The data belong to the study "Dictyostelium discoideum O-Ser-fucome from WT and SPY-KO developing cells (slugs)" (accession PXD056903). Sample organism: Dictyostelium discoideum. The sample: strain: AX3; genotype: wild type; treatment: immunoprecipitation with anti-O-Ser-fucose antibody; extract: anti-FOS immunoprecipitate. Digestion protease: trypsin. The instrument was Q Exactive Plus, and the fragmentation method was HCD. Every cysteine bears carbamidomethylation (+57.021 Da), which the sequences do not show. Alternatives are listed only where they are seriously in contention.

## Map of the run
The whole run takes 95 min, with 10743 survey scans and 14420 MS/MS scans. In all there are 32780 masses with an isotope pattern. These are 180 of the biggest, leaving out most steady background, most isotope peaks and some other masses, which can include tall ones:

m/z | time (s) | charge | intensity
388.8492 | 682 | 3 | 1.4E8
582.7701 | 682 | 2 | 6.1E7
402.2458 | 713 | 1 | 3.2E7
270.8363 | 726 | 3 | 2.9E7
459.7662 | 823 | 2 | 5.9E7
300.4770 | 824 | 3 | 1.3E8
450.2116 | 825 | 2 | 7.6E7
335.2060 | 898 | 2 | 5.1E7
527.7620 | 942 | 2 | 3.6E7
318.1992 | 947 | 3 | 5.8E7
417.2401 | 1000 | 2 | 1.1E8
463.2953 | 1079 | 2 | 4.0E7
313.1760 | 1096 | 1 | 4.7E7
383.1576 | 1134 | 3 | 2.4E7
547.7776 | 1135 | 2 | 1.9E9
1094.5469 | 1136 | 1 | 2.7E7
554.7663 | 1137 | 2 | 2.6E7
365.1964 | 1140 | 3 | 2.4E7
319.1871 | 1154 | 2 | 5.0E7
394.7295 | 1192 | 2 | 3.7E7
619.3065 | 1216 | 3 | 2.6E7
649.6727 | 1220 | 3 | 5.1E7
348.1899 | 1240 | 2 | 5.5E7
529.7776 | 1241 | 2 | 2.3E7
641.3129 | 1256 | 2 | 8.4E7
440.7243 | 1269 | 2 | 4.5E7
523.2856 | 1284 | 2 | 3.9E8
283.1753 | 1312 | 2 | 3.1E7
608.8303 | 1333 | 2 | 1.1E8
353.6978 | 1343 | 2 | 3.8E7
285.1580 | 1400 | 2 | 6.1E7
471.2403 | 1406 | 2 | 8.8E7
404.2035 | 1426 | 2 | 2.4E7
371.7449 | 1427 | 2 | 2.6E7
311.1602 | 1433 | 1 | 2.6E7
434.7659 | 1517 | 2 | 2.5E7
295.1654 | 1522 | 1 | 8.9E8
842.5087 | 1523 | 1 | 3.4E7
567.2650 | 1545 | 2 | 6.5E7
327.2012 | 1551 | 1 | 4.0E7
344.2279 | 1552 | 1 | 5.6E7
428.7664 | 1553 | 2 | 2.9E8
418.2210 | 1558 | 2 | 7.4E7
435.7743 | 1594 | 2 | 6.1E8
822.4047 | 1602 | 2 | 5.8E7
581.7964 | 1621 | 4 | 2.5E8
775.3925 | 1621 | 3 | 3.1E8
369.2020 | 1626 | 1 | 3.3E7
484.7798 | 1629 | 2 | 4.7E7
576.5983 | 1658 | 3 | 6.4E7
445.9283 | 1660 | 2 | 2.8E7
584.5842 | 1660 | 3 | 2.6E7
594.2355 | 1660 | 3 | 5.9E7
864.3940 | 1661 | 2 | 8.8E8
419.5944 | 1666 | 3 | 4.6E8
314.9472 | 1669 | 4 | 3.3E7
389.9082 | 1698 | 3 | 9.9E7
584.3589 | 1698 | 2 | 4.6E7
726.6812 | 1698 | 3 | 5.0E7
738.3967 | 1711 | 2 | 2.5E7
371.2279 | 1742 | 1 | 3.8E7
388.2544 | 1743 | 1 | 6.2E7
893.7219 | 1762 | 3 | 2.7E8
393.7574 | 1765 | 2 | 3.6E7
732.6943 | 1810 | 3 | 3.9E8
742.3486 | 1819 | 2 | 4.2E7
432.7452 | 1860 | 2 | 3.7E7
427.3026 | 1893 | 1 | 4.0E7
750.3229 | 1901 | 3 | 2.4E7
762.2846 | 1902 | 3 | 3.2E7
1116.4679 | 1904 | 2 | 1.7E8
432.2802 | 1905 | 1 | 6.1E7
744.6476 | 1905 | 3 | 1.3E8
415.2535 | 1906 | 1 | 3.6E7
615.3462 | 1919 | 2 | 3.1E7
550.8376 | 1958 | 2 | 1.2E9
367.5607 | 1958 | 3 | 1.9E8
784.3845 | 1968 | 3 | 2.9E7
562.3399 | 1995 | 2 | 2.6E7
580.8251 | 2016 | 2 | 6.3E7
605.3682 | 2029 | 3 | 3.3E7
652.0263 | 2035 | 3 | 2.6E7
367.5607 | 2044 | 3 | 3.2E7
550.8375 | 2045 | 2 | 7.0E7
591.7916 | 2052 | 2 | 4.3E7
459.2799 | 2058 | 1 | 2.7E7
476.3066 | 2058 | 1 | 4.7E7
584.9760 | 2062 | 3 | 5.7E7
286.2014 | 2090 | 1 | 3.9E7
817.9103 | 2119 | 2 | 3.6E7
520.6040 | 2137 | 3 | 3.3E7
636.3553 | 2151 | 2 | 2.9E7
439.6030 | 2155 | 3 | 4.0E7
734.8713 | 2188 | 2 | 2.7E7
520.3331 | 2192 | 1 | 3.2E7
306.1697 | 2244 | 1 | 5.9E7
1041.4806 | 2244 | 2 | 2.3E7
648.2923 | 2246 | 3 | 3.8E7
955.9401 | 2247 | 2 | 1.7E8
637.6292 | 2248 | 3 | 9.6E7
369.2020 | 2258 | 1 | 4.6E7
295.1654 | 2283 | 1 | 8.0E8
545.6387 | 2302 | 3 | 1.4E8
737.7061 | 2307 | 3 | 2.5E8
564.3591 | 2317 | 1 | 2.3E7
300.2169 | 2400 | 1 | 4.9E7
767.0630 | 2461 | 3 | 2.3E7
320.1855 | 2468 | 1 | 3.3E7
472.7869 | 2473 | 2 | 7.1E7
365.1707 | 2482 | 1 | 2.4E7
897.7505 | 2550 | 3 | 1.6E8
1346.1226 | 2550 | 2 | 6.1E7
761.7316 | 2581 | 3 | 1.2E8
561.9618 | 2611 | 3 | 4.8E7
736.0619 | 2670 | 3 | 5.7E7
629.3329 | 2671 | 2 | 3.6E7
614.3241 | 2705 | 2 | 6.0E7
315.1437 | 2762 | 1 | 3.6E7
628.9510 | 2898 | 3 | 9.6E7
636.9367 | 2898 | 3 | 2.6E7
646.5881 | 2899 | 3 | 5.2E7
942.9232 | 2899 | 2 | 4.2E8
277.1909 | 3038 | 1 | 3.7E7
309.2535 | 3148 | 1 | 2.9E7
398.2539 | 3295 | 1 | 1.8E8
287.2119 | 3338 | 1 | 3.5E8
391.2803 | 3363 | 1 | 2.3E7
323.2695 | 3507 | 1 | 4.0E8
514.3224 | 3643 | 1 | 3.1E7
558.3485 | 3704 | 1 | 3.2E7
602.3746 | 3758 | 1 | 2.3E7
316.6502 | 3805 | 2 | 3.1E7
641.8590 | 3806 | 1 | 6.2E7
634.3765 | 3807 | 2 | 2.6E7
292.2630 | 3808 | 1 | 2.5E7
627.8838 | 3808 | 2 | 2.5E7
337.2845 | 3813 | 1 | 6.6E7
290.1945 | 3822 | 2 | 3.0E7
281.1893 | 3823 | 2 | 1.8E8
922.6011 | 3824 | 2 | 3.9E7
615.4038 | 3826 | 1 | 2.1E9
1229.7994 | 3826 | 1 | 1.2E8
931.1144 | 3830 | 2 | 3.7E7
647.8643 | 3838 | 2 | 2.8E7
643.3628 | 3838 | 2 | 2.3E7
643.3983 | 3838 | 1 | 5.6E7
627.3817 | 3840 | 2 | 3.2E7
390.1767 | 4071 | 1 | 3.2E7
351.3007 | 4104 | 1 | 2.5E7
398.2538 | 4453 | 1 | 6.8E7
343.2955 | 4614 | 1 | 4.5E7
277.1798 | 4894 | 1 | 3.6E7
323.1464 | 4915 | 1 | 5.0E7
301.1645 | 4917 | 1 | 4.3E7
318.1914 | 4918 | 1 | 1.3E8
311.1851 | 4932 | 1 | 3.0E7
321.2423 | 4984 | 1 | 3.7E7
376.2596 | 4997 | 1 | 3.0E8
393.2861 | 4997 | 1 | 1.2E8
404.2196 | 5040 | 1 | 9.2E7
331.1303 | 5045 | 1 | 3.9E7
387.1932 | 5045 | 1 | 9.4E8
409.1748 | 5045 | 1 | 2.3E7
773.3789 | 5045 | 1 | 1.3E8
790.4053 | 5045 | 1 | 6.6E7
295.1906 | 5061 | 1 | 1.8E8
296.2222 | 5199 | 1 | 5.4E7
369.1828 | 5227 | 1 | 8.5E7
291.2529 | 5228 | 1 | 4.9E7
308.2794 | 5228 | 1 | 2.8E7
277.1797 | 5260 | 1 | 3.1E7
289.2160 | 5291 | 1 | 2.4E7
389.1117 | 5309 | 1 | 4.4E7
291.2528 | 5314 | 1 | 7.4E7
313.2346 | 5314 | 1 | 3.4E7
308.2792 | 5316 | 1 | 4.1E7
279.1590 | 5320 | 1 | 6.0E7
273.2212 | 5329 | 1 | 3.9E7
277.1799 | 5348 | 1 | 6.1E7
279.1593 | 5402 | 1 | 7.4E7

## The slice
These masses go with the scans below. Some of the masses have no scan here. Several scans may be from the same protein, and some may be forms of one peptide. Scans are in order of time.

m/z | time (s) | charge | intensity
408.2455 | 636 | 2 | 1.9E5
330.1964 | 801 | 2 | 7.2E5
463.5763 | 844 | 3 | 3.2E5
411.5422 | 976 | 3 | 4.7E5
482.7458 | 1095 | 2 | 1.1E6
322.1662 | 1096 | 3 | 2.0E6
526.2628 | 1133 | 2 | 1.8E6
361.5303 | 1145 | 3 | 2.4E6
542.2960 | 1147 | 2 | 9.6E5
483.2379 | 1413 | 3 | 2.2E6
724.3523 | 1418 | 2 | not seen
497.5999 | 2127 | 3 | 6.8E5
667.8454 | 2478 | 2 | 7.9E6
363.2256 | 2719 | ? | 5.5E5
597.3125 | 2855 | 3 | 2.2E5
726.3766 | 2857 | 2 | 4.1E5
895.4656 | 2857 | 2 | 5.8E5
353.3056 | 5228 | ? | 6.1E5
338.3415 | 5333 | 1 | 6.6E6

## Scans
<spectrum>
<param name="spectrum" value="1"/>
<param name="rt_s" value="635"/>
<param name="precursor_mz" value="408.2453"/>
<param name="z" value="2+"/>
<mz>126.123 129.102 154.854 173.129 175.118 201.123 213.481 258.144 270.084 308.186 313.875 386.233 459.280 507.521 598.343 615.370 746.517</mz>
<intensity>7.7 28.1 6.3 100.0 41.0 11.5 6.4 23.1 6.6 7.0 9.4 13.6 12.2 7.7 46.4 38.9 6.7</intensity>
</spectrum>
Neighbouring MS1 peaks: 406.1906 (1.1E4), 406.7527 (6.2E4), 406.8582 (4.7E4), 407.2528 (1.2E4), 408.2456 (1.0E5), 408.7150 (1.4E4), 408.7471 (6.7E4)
Call: TVGVAGRR
Confidence: likely
From: Small ribosomal subunit protein uS13 (rps18, Q869U7), if the peptide is right
Fragment assignments: a2 at 173.129, y1 at 175.118, b2 at 201.123, b3 at 258.144, y6²⁺ at 308.186, y4 at 459.280, y6-NH3 at 598.343, y6 at 615.370

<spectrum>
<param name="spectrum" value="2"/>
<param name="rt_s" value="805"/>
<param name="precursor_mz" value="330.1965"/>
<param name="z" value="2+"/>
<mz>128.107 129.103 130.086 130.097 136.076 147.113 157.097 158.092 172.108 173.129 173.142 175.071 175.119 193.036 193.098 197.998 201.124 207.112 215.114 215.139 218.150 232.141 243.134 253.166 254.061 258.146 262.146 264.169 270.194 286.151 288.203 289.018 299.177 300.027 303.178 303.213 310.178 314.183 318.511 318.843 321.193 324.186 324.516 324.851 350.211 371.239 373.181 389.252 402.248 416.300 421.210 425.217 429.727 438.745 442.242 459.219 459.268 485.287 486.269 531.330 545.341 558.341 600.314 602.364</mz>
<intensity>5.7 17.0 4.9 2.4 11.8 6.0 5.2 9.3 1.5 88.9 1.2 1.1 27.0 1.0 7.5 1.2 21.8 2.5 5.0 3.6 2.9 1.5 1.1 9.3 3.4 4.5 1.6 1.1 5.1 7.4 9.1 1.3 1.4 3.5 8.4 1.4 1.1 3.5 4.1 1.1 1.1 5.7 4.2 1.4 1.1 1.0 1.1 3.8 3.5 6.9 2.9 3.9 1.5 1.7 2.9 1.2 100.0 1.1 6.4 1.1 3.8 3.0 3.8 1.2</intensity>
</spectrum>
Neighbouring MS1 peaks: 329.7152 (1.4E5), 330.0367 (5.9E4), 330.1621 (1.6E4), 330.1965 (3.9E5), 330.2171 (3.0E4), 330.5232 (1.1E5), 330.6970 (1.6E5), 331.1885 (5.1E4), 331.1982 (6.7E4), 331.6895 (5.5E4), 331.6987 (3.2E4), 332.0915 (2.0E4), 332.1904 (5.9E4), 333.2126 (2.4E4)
Call: TVGVAGR
Confidence: confident
From: Small ribosomal subunit protein uS13 (rps18, Q869U7)
Fragment assignments: VG-CO internal at 129.103, VG internal at 157.097, y1-NH3 at 158.092, a2 at 173.129, y1 at 175.119, b2 at 201.124, y2-NH3 at 215.114, y2 at 232.141, b3 at 258.146, y3-NH3 at 286.151, y3 at 303.178, parent-H2O²⁺ at 321.193, y4 at 402.248, y5-NH3 at 442.242, y5 at 459.268, y6 at 558.341
Apparently also in the isolation window: LRTDNTIR/3 at m/z 330.19, with b2 at 270.194, y2 at 288.203, b3 at 371.239, y3 at 389.252, b4 at 486.269, b5 at 600.314

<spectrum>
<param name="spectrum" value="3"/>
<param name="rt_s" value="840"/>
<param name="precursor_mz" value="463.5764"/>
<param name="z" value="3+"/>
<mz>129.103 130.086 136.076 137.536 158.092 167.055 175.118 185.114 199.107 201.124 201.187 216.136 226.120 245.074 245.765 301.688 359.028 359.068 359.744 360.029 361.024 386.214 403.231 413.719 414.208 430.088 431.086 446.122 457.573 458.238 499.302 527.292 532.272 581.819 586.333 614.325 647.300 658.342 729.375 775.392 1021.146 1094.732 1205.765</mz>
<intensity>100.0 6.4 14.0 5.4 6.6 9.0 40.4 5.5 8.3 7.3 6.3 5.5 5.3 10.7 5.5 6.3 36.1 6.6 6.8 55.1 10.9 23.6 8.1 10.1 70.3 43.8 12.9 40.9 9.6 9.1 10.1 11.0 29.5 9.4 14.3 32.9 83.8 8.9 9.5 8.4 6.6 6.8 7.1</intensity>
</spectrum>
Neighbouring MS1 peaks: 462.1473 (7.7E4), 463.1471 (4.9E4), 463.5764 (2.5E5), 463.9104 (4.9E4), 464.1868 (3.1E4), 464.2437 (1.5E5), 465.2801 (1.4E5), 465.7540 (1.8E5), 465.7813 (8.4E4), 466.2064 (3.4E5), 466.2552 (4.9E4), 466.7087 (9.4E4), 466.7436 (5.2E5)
Call: RAGELSKDEVER
Confidence: confident
From: Small ribosomal subunit protein uS13 (rps18, Q869U7)
Fragment assignments: y1-NH3 at 158.092, y1 at 175.118, a4 at 386.214, y3 at 403.231, b4 at 414.208, parent-H2O³⁺ at 457.573, b5 at 527.292, y4 at 532.272, a6 at 586.333, b6 at 614.325, y5 at 647.300, y6 at 775.392

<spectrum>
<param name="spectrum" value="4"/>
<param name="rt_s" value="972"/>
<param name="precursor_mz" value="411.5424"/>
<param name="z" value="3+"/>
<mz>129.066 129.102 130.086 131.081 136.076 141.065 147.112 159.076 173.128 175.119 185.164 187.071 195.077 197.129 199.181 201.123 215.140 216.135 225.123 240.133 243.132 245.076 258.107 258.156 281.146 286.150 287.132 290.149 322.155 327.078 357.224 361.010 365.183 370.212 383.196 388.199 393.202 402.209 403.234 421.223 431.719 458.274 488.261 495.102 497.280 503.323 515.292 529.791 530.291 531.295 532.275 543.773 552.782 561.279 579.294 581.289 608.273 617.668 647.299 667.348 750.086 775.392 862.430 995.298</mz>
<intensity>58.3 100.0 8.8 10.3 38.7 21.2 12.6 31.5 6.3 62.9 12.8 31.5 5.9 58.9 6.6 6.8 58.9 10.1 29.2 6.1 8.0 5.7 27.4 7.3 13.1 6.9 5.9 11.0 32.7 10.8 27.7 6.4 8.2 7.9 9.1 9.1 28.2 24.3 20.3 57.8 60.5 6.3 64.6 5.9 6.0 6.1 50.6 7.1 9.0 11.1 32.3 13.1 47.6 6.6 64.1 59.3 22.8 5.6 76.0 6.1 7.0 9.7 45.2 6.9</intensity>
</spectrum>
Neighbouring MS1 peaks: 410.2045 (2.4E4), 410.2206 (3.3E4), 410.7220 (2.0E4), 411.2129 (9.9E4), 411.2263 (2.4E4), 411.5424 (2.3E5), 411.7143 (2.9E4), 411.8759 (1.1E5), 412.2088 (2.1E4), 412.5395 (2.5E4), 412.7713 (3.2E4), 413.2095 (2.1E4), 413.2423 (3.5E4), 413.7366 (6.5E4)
Relative to scan 3, this peptide measures about 156.10 Da lighter. The peaks in common include scan 3's y1, y3, y4, y5 and y6. Moved by the same mass: scan 3's b4 to 258.107 (b3 here).
Call: AGELSKDEVER
Confidence: confident
From: Small ribosomal subunit protein uS13 (rps18, Q869U7)
Fragment assignments: b2 at 129.066, y1 at 175.119, b3 at 258.107, y2-H2O at 286.150, y2-NH3 at 287.132, y6²⁺ at 388.199, y3 at 403.234, y7²⁺ at 431.719, y8²⁺ at 488.261, y4 at 532.275, y9-H2O²⁺ at 543.773, y9²⁺ at 552.782, y10²⁺ at 581.289, y5 at 647.299, y6 at 775.392, y7 at 862.430

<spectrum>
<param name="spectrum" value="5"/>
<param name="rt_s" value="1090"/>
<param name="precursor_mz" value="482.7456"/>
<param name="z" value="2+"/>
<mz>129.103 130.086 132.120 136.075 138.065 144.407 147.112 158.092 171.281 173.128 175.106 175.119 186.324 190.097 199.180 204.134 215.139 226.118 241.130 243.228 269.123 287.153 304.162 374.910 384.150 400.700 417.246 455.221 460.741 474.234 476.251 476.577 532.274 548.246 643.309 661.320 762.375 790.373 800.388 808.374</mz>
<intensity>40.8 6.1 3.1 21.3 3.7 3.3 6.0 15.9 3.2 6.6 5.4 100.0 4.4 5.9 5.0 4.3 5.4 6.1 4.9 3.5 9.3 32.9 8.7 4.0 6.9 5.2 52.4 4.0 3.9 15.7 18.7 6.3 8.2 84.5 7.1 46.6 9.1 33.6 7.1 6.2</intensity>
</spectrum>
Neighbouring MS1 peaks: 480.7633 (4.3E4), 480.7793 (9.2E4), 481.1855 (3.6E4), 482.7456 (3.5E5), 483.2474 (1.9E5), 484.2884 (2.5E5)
Call: FREDLER
Confidence: confident
From: Small ribosomal subunit protein uS13 (rps18, Q869U7)
Fragment assignments: y1-NH3 at 158.092, y1 at 175.119, b2-NH3 at 287.153, y2 at 304.162, y6-NH3²⁺ at 400.700, y3 at 417.246, parent-NH3²⁺ at 474.234, y4 at 532.274, b4 at 548.246, a6 at 762.375, b6 at 790.373, y6-NH3 at 800.388

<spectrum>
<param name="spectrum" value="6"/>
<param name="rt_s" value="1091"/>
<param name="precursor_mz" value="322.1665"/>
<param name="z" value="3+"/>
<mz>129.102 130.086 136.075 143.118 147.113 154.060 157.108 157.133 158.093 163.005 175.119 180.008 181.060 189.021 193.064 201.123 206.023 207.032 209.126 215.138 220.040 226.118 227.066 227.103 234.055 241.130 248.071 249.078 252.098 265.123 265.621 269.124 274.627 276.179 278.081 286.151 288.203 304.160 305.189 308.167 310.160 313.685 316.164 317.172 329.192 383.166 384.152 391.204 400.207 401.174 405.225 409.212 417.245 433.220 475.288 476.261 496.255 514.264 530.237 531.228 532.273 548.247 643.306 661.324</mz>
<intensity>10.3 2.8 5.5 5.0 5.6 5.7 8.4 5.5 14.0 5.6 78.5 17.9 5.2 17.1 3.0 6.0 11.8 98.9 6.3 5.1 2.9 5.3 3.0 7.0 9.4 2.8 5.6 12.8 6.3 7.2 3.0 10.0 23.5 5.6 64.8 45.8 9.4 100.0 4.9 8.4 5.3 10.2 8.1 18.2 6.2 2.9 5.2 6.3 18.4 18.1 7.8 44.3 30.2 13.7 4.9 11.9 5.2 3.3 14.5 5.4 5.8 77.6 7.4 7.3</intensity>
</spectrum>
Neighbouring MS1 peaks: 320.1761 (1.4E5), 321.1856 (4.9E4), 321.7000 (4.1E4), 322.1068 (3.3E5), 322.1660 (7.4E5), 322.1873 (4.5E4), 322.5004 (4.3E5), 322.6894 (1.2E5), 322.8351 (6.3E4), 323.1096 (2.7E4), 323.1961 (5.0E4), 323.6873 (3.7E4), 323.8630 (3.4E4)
Same neutral mass as scan 5, in a different charge state and at about the same time. The peaks in common include scan 5's b4, y1, y2, y3 and y4.
Call: FREDLER
Confidence: confident
From: Small ribosomal subunit protein uS13 (rps18, Q869U7)
Fragment assignments: y1-H2O at 157.108, y1-NH3 at 158.093, y1 at 175.119, y3²⁺ at 209.126, b4-H2O²⁺ at 265.621, b4²⁺ at 274.627, a2 at 276.179, y2-H2O at 286.151, y2 at 304.160, parent-H2O³⁺ at 316.164, y6-H2O²⁺ at 400.207, a3 at 405.225, y6²⁺ at 409.212, y3 at 417.245, b3 at 433.220, y4-H2O at 514.264, b4-H2O at 530.237, y4 at 532.273, b4 at 548.247, y5-H2O at 643.306

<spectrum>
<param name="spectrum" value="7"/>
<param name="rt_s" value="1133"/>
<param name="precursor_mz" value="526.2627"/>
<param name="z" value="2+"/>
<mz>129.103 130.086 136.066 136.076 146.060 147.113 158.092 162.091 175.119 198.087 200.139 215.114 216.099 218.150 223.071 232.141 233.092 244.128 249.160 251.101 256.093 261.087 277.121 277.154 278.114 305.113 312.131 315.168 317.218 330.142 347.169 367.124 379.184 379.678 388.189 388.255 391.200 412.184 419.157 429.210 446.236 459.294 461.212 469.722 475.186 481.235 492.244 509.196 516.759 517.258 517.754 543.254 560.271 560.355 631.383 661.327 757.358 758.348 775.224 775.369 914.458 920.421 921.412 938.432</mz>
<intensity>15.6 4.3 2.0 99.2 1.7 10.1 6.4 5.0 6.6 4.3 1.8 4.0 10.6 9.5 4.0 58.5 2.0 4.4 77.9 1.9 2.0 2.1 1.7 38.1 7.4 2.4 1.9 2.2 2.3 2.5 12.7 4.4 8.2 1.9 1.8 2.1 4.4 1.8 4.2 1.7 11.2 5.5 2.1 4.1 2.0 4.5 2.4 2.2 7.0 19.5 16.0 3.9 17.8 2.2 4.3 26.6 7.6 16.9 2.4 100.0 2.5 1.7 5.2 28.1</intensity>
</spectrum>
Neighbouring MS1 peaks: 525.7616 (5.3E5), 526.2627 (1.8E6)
Call: IYNTNVDGR
Confidence: confident
From: Small ribosomal subunit protein uS13 (rps18, Q869U7)
Fragment assignments: immonium Y at 136.076, y1-NH3 at 158.092, y1 at 175.119, NT-H2O internal at 198.087, y2-NH3 at 215.114, NT internal at 216.099, y2 at 232.141, a2 at 249.160, b2 at 277.154, YN internal at 278.114, TNV internal at 315.168, y3-NH3 at 330.142, y3 at 347.169, y7-H2O²⁺ at 379.184, y7-NH3²⁺ at 379.678, y7²⁺ at 388.189, b3 at 391.200, y4-NH3 at 429.210, y4 at 446.236, y8-NH3²⁺ at 461.212, y8²⁺ at 469.722, b4 at 492.244, parent-H2O²⁺ at 517.258, parent-NH3²⁺ at 517.754, y5-NH3 at 543.254, y6 at 661.327, y7-H2O at 757.358, y7-NH3 at 758.348, y7 at 775.369, y8-H2O at 920.421, y8-NH3 at 921.412, y8 at 938.432

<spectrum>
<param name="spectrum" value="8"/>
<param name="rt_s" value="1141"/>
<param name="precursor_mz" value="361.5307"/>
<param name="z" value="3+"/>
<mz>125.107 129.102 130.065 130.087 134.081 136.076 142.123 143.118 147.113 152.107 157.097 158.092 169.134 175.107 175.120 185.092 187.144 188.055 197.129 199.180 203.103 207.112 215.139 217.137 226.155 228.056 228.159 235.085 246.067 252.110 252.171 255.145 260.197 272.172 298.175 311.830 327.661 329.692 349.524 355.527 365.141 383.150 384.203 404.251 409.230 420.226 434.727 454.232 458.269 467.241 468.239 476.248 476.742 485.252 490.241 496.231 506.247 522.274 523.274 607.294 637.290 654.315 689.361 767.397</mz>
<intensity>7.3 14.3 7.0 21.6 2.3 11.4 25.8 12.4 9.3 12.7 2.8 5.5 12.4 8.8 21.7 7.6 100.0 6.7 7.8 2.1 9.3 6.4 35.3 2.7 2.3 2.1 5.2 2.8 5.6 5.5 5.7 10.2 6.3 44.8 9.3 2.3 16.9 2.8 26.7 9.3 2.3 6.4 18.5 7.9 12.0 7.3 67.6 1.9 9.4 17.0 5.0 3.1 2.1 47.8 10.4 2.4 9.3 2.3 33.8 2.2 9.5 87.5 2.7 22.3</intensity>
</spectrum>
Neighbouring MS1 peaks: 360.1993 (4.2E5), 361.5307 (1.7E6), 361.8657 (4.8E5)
Call: LTTIMNHPR
Confidence: confident
From: Small ribosomal subunit protein uS13 (rps18, Q869U7)
Fragment assignments: y1-NH3 at 158.092, TT-CO internal at 175.107, y1 at 175.120, TT-H2O internal at 185.092, a2 at 187.144, b2-H2O at 197.129, TT internal at 203.103, b2 at 215.139, NH internal at 252.110, y2-NH3 at 255.145, y2 at 272.172, b3-H2O at 298.175, y5²⁺ at 327.661, parent-H2O³⁺ at 355.527, MNH internal at 383.150, y6²⁺ at 384.203, y3 at 409.230, y7²⁺ at 434.727, y8-H2O²⁺ at 476.248, y8-NH3²⁺ at 476.742, y8²⁺ at 485.252, IMNH internal at 496.231, y4-NH3 at 506.247, y4 at 523.274, y5-NH3 at 637.290, y5 at 654.315, y6 at 767.397

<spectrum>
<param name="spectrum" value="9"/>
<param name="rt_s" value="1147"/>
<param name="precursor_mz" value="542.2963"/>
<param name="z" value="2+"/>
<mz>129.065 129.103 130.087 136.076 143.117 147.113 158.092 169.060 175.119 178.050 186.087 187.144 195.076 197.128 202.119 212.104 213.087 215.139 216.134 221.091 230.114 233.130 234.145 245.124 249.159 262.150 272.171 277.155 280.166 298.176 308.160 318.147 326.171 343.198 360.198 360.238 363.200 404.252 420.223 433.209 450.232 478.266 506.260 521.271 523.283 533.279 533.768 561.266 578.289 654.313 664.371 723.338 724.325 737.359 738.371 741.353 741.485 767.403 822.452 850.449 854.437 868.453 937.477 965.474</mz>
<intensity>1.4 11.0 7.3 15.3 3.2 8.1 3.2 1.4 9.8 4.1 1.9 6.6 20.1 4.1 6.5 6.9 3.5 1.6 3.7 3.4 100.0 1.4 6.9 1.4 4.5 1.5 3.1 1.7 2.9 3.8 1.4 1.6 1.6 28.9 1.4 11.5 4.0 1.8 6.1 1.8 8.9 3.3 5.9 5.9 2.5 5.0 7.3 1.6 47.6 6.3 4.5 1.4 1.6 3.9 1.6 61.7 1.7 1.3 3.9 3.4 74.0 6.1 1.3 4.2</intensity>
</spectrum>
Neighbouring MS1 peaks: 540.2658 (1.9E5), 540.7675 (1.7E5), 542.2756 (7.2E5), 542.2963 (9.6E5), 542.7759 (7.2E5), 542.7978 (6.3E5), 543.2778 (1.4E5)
Call: LTTIMNHPR as its M+1 isotope
Confidence: likely
From: Small ribosomal subunit protein uS13 (rps18, Q869U7), if the peptide is right
Fragment assignments: y1-NH3 at 158.092, y1 at 175.119, a2 at 187.144, b2-H2O at 197.128, b2 at 215.139, y2 at 272.171, b3-H2O at 298.176, y4 at 523.283, parent-NH3²⁺ at 533.279, y5 at 654.313, y6 at 767.403, y7-H2O at 850.449, y7 at 868.453

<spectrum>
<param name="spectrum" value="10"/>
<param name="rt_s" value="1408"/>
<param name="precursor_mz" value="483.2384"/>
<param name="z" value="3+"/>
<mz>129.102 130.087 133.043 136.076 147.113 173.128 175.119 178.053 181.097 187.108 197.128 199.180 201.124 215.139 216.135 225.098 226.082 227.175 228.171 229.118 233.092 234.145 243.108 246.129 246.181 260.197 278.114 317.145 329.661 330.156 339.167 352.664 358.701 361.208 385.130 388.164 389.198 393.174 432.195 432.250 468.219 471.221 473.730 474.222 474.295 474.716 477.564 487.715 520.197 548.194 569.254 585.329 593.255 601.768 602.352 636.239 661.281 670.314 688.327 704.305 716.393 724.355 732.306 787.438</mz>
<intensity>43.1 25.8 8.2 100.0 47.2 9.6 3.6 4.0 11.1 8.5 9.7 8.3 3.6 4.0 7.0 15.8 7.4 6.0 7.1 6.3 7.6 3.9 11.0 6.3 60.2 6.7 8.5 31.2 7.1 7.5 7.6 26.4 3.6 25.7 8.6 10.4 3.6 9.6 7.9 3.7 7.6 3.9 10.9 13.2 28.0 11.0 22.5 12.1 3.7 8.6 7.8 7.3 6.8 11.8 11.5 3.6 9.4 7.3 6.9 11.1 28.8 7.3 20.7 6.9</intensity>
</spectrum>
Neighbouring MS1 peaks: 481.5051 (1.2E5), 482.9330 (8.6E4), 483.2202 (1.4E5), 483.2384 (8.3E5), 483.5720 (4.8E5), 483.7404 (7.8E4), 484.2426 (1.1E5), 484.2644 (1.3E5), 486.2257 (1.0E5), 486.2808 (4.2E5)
Call: YSHCLANQIDVK
Confidence: confident
From: Small ribosomal subunit protein uS13 (rps18, Q869U7)
Fragment assignments: y1-H2O at 129.102, y1-NH3 at 130.087, immonium C(cam) at 133.043, immonium Y at 136.076, y1 at 147.113, ID-CO internal at 201.124, SH internal at 225.098, y2-H2O at 228.171, ID internal at 229.118, b2-H2O at 233.092, NQ internal at 243.108, y2 at 246.181, y6²⁺ at 358.701, y3 at 361.208, SHC internal at 385.130, b3 at 388.164, NQID internal at 471.221, y4 at 474.295, parent-NH3³⁺ at 477.564, b8²⁺ at 487.715, a4 at 520.197, b4 at 548.194, y5-NH3 at 585.329, b10-NH3²⁺ at 593.255, b10²⁺ at 601.768, y5 at 602.352, b5 at 661.281, y6 at 716.393, parent²⁺ at 724.355, b6 at 732.306, y7 at 787.438

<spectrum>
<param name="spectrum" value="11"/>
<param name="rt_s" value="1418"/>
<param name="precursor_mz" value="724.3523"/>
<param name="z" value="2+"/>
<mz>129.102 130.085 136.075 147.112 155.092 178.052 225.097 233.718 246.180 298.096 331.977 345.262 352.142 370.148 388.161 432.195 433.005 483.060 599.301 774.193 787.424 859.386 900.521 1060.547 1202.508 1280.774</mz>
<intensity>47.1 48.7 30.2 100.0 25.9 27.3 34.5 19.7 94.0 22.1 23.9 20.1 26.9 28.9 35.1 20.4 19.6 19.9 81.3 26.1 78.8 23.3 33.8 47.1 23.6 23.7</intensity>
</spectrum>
Same neutral mass as scan 10, in a different charge state and at about the same time. The peaks in common include scan 10's b3, y1, y2 and y7.
Call: YSHCLANQIDVK
Confidence: confident
From: Small ribosomal subunit protein uS13 (rps18, Q869U7)
Fragment assignments: y1-H2O at 129.102, y1-NH3 at 130.085, immonium Y at 136.075, y1 at 147.112, SH internal at 225.097, y2 at 246.180, HC internal at 298.096, b3-H2O at 370.148, b3 at 388.161, y10²⁺ at 599.301, y7 at 787.424, y8 at 900.521, y9 at 1060.547, b10 at 1202.508

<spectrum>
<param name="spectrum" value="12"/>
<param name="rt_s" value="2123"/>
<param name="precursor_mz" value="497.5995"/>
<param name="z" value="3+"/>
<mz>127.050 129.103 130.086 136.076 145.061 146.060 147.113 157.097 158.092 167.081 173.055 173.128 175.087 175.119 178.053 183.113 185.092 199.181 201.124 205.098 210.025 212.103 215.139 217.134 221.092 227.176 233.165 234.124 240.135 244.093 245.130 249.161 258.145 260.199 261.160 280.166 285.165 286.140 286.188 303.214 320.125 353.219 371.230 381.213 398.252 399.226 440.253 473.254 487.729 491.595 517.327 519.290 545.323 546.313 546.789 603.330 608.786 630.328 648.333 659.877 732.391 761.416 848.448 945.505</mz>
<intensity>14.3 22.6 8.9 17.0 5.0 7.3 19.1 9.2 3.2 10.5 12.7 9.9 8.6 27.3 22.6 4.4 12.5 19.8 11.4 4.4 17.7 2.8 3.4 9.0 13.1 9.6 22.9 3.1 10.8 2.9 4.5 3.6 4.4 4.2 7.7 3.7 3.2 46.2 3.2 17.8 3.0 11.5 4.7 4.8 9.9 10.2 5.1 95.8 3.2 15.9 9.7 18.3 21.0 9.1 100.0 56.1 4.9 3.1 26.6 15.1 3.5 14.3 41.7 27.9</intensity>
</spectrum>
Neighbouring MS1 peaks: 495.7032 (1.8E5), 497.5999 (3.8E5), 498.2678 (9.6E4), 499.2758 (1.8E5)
Call: GDLLFPSIESEKR
Confidence: confident
From: Small ribosomal subunit protein eS27 (rps27, Q8T1V4)
Fragment assignments: a2 at 145.061, PS-CO internal at 157.097, y1-NH3 at 158.092, PS-H2O internal at 167.081, b2 at 173.055, SI-CO internal at 173.128, y1 at 175.119, SI-H2O internal at 183.113, PS internal at 185.092, LL-CO internal at 199.181, SI internal at 201.124, FP-CO internal at 217.134, LL internal at 227.176, LF-CO internal at 233.165, FP internal at 245.130, a3 at 258.145, LF internal at 261.160, b3 at 286.140, y2-NH3 at 286.188, y2 at 303.214, a4 at 371.230, y6²⁺ at 381.213, b4 at 399.226, y11³⁺ at 440.253, y8²⁺ at 473.254, parent-H2O³⁺ at 491.595, y4 at 519.290, y9²⁺ at 546.789, y10²⁺ at 603.330, y5-H2O at 630.328, y5 at 648.333, y11²⁺ at 659.877, y6 at 761.416, y7 at 848.448, y8 at 945.505

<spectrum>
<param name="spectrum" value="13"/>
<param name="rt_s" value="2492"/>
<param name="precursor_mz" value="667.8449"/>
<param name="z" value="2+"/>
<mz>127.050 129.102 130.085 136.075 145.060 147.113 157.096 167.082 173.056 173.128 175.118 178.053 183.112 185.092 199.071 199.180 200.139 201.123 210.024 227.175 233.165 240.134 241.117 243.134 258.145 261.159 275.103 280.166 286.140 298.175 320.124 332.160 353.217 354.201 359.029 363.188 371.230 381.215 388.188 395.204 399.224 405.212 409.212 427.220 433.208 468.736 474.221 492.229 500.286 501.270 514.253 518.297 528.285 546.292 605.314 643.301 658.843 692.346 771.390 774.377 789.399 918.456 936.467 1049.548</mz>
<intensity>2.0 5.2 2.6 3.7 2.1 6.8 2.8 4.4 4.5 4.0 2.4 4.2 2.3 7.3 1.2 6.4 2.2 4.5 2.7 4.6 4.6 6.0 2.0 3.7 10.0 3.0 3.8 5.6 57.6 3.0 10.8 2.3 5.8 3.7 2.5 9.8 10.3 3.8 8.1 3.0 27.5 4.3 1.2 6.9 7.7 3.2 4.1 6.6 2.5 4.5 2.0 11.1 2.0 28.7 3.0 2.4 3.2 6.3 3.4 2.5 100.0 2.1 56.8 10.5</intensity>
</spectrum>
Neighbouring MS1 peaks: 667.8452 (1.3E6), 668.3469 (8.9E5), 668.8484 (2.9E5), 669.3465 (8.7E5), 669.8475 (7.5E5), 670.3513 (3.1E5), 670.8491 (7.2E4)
Compared with scan 12, the neutral mass is about 156.10 Da lighter. The peaks in common include that scan's b2, b3 and b4. Shifted by that mass: that scan's y2 to 147.113 (y1 here), y4 to 363.188 (y3 here), y5 to 492.229 (y4 here), y6 to 605.314 (y5 here), y7 to 692.346 (y6 here).
Call: GDLLFPSIESEK
Confidence: confident
From: Small ribosomal subunit protein eS27 (rps27, Q8T1V4)
Fragment assignments: y1-H2O at 129.102, y1-NH3 at 130.085, a2 at 145.060, y1 at 147.113, PS-CO internal at 157.096, PS-H2O internal at 167.082, b2 at 173.056, SI-CO internal at 173.128, SI-H2O internal at 183.112, PS internal at 185.092, LL-CO internal at 199.180, SI internal at 201.123, LL internal at 227.175, LF-CO internal at 233.165, IE internal at 243.134, a3 at 258.145, LF internal at 261.159, PSI-H2O internal at 280.166, b3 at 286.140, PSI internal at 298.175, FPS internal at 332.160, y3 at 363.188, a4 at 371.230, b4-H2O at 381.215, y7²⁺ at 395.204, b4 at 399.224, PSIE internal at 427.220, y8²⁺ at 468.736, y4-H2O at 474.221, y4 at 492.229, PSIES internal at 514.253, a5 at 518.297, b5-H2O at 528.285, b5 at 546.292, y5 at 605.314, parent-H2O²⁺ at 658.843, y6 at 692.346, y7-H2O at 771.390, y7 at 789.399, y8-H2O at 918.456, y8 at 936.467, y9 at 1049.548

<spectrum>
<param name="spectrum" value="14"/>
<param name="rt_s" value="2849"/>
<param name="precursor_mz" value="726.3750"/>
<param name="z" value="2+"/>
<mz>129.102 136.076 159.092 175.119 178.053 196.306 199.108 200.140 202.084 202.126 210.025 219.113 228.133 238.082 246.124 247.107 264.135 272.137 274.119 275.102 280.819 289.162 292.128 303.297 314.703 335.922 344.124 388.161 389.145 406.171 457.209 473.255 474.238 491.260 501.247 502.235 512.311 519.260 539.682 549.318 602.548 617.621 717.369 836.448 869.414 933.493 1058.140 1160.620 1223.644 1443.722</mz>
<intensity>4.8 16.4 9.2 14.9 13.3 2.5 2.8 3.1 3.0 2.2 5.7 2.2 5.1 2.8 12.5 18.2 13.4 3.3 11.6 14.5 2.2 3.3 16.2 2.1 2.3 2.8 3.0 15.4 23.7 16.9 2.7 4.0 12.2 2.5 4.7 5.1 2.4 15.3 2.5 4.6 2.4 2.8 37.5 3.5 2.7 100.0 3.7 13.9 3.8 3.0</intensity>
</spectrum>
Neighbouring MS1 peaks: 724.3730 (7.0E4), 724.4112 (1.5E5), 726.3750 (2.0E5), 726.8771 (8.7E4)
Call: QYNIPTWFLNR
Confidence: confident
From: Small ribosomal subunit protein uS13 (rps18, Q869U7)
Fragment assignments: immonium Y at 136.076, immonium W at 159.092, y1 at 175.119, PT internal at 199.108, NI-CO internal at 200.140, NI internal at 228.133, a2 at 264.135, y2-NH3 at 272.137, b2-H2O at 274.119, b2-NH3 at 275.102, y2 at 289.162, b2 at 292.128, b3-H2O at 388.161, b3-NH3 at 389.145, b3 at 406.171, a4 at 491.260, b4-H2O at 501.247, b4-NH3 at 502.235, b4 at 519.260, y4 at 549.318, b6 at 717.369, y6 at 836.448, y7 at 933.493, y9 at 1160.620

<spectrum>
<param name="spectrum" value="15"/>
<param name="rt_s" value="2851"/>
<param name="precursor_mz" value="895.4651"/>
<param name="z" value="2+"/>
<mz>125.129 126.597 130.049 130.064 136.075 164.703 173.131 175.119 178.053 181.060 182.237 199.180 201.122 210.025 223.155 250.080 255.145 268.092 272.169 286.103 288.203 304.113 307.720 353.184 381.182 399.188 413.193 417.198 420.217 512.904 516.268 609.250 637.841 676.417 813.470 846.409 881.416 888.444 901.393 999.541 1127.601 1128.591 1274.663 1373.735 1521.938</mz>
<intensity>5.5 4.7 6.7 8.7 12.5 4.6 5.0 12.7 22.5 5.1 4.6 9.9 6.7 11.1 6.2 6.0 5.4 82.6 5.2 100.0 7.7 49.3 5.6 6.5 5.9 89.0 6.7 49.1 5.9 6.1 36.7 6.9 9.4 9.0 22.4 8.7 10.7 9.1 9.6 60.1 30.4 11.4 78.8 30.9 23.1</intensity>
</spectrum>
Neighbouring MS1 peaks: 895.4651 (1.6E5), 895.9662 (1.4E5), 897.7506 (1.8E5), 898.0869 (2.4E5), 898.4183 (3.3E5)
Call: (ac)-SSSLVFQGEFQHIIR
Confidence: confident
From: Small ribosomal subunit protein uS13 (rps18, Q869U7)
Fragment assignments: b1 at 130.049, y1 at 175.119, SL internal at 201.122, b3-H2O at 286.103, y2 at 288.203, b3 at 304.113, b4-H2O at 399.188, FQH internal at 413.193, b4 at 417.198, b5 at 516.268, y10²⁺ at 637.841, y6 at 813.470, y8 at 999.541, y9 at 1127.601, y10 at 1274.663, y11 at 1373.735

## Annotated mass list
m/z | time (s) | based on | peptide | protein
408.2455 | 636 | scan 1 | TVGVAGRR (uncertain) | rps18, if the peptide is right
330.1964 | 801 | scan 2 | TVGVAGR | rps18
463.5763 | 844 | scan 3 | RAGELSKDEVER | rps18
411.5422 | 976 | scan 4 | AGELSKDEVER | rps18
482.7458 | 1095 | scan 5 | FREDLER | rps18
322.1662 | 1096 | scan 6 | FREDLER | rps18
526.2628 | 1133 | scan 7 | IYNTNVDGR | rps18
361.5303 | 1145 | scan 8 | LTTIMNHPR | rps18
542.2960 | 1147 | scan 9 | LTTIMNHPR as its M+1 isotope (uncertain) | rps18, if the peptide is right
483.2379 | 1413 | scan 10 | YSHCLANQIDVK | rps18
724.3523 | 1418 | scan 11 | YSHCLANQIDVK | rps18
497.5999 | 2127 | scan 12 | GDLLFPSIESEKR | rps27
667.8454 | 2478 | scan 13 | GDLLFPSIESEK | rps27
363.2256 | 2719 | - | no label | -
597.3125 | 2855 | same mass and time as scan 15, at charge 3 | (ac)-SSSLVFQGEFQHIIR | rps18
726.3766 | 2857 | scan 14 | QYNIPTWFLNR | rps18
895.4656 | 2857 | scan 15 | (ac)-SSSLVFQGEFQHIIR | rps18
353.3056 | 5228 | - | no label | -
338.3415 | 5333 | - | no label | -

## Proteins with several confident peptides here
- Scans 2, 3, 4, 5, 6, 7, 8, 10, 11, 14 and 15: 9 peptides of Small ribosomal subunit protein uS13 (rps18, Q869U7). These scans cover residues 2-25, 57-88, 97-115 and 147-153 of its 154 residues. Scans 1 and 9 may belong here too.
- Scans 12 and 13: 2 peptides of Small ribosomal subunit protein eS27 (rps27, Q8T1V4). These scans cover residues 6-18 of its 85 residues.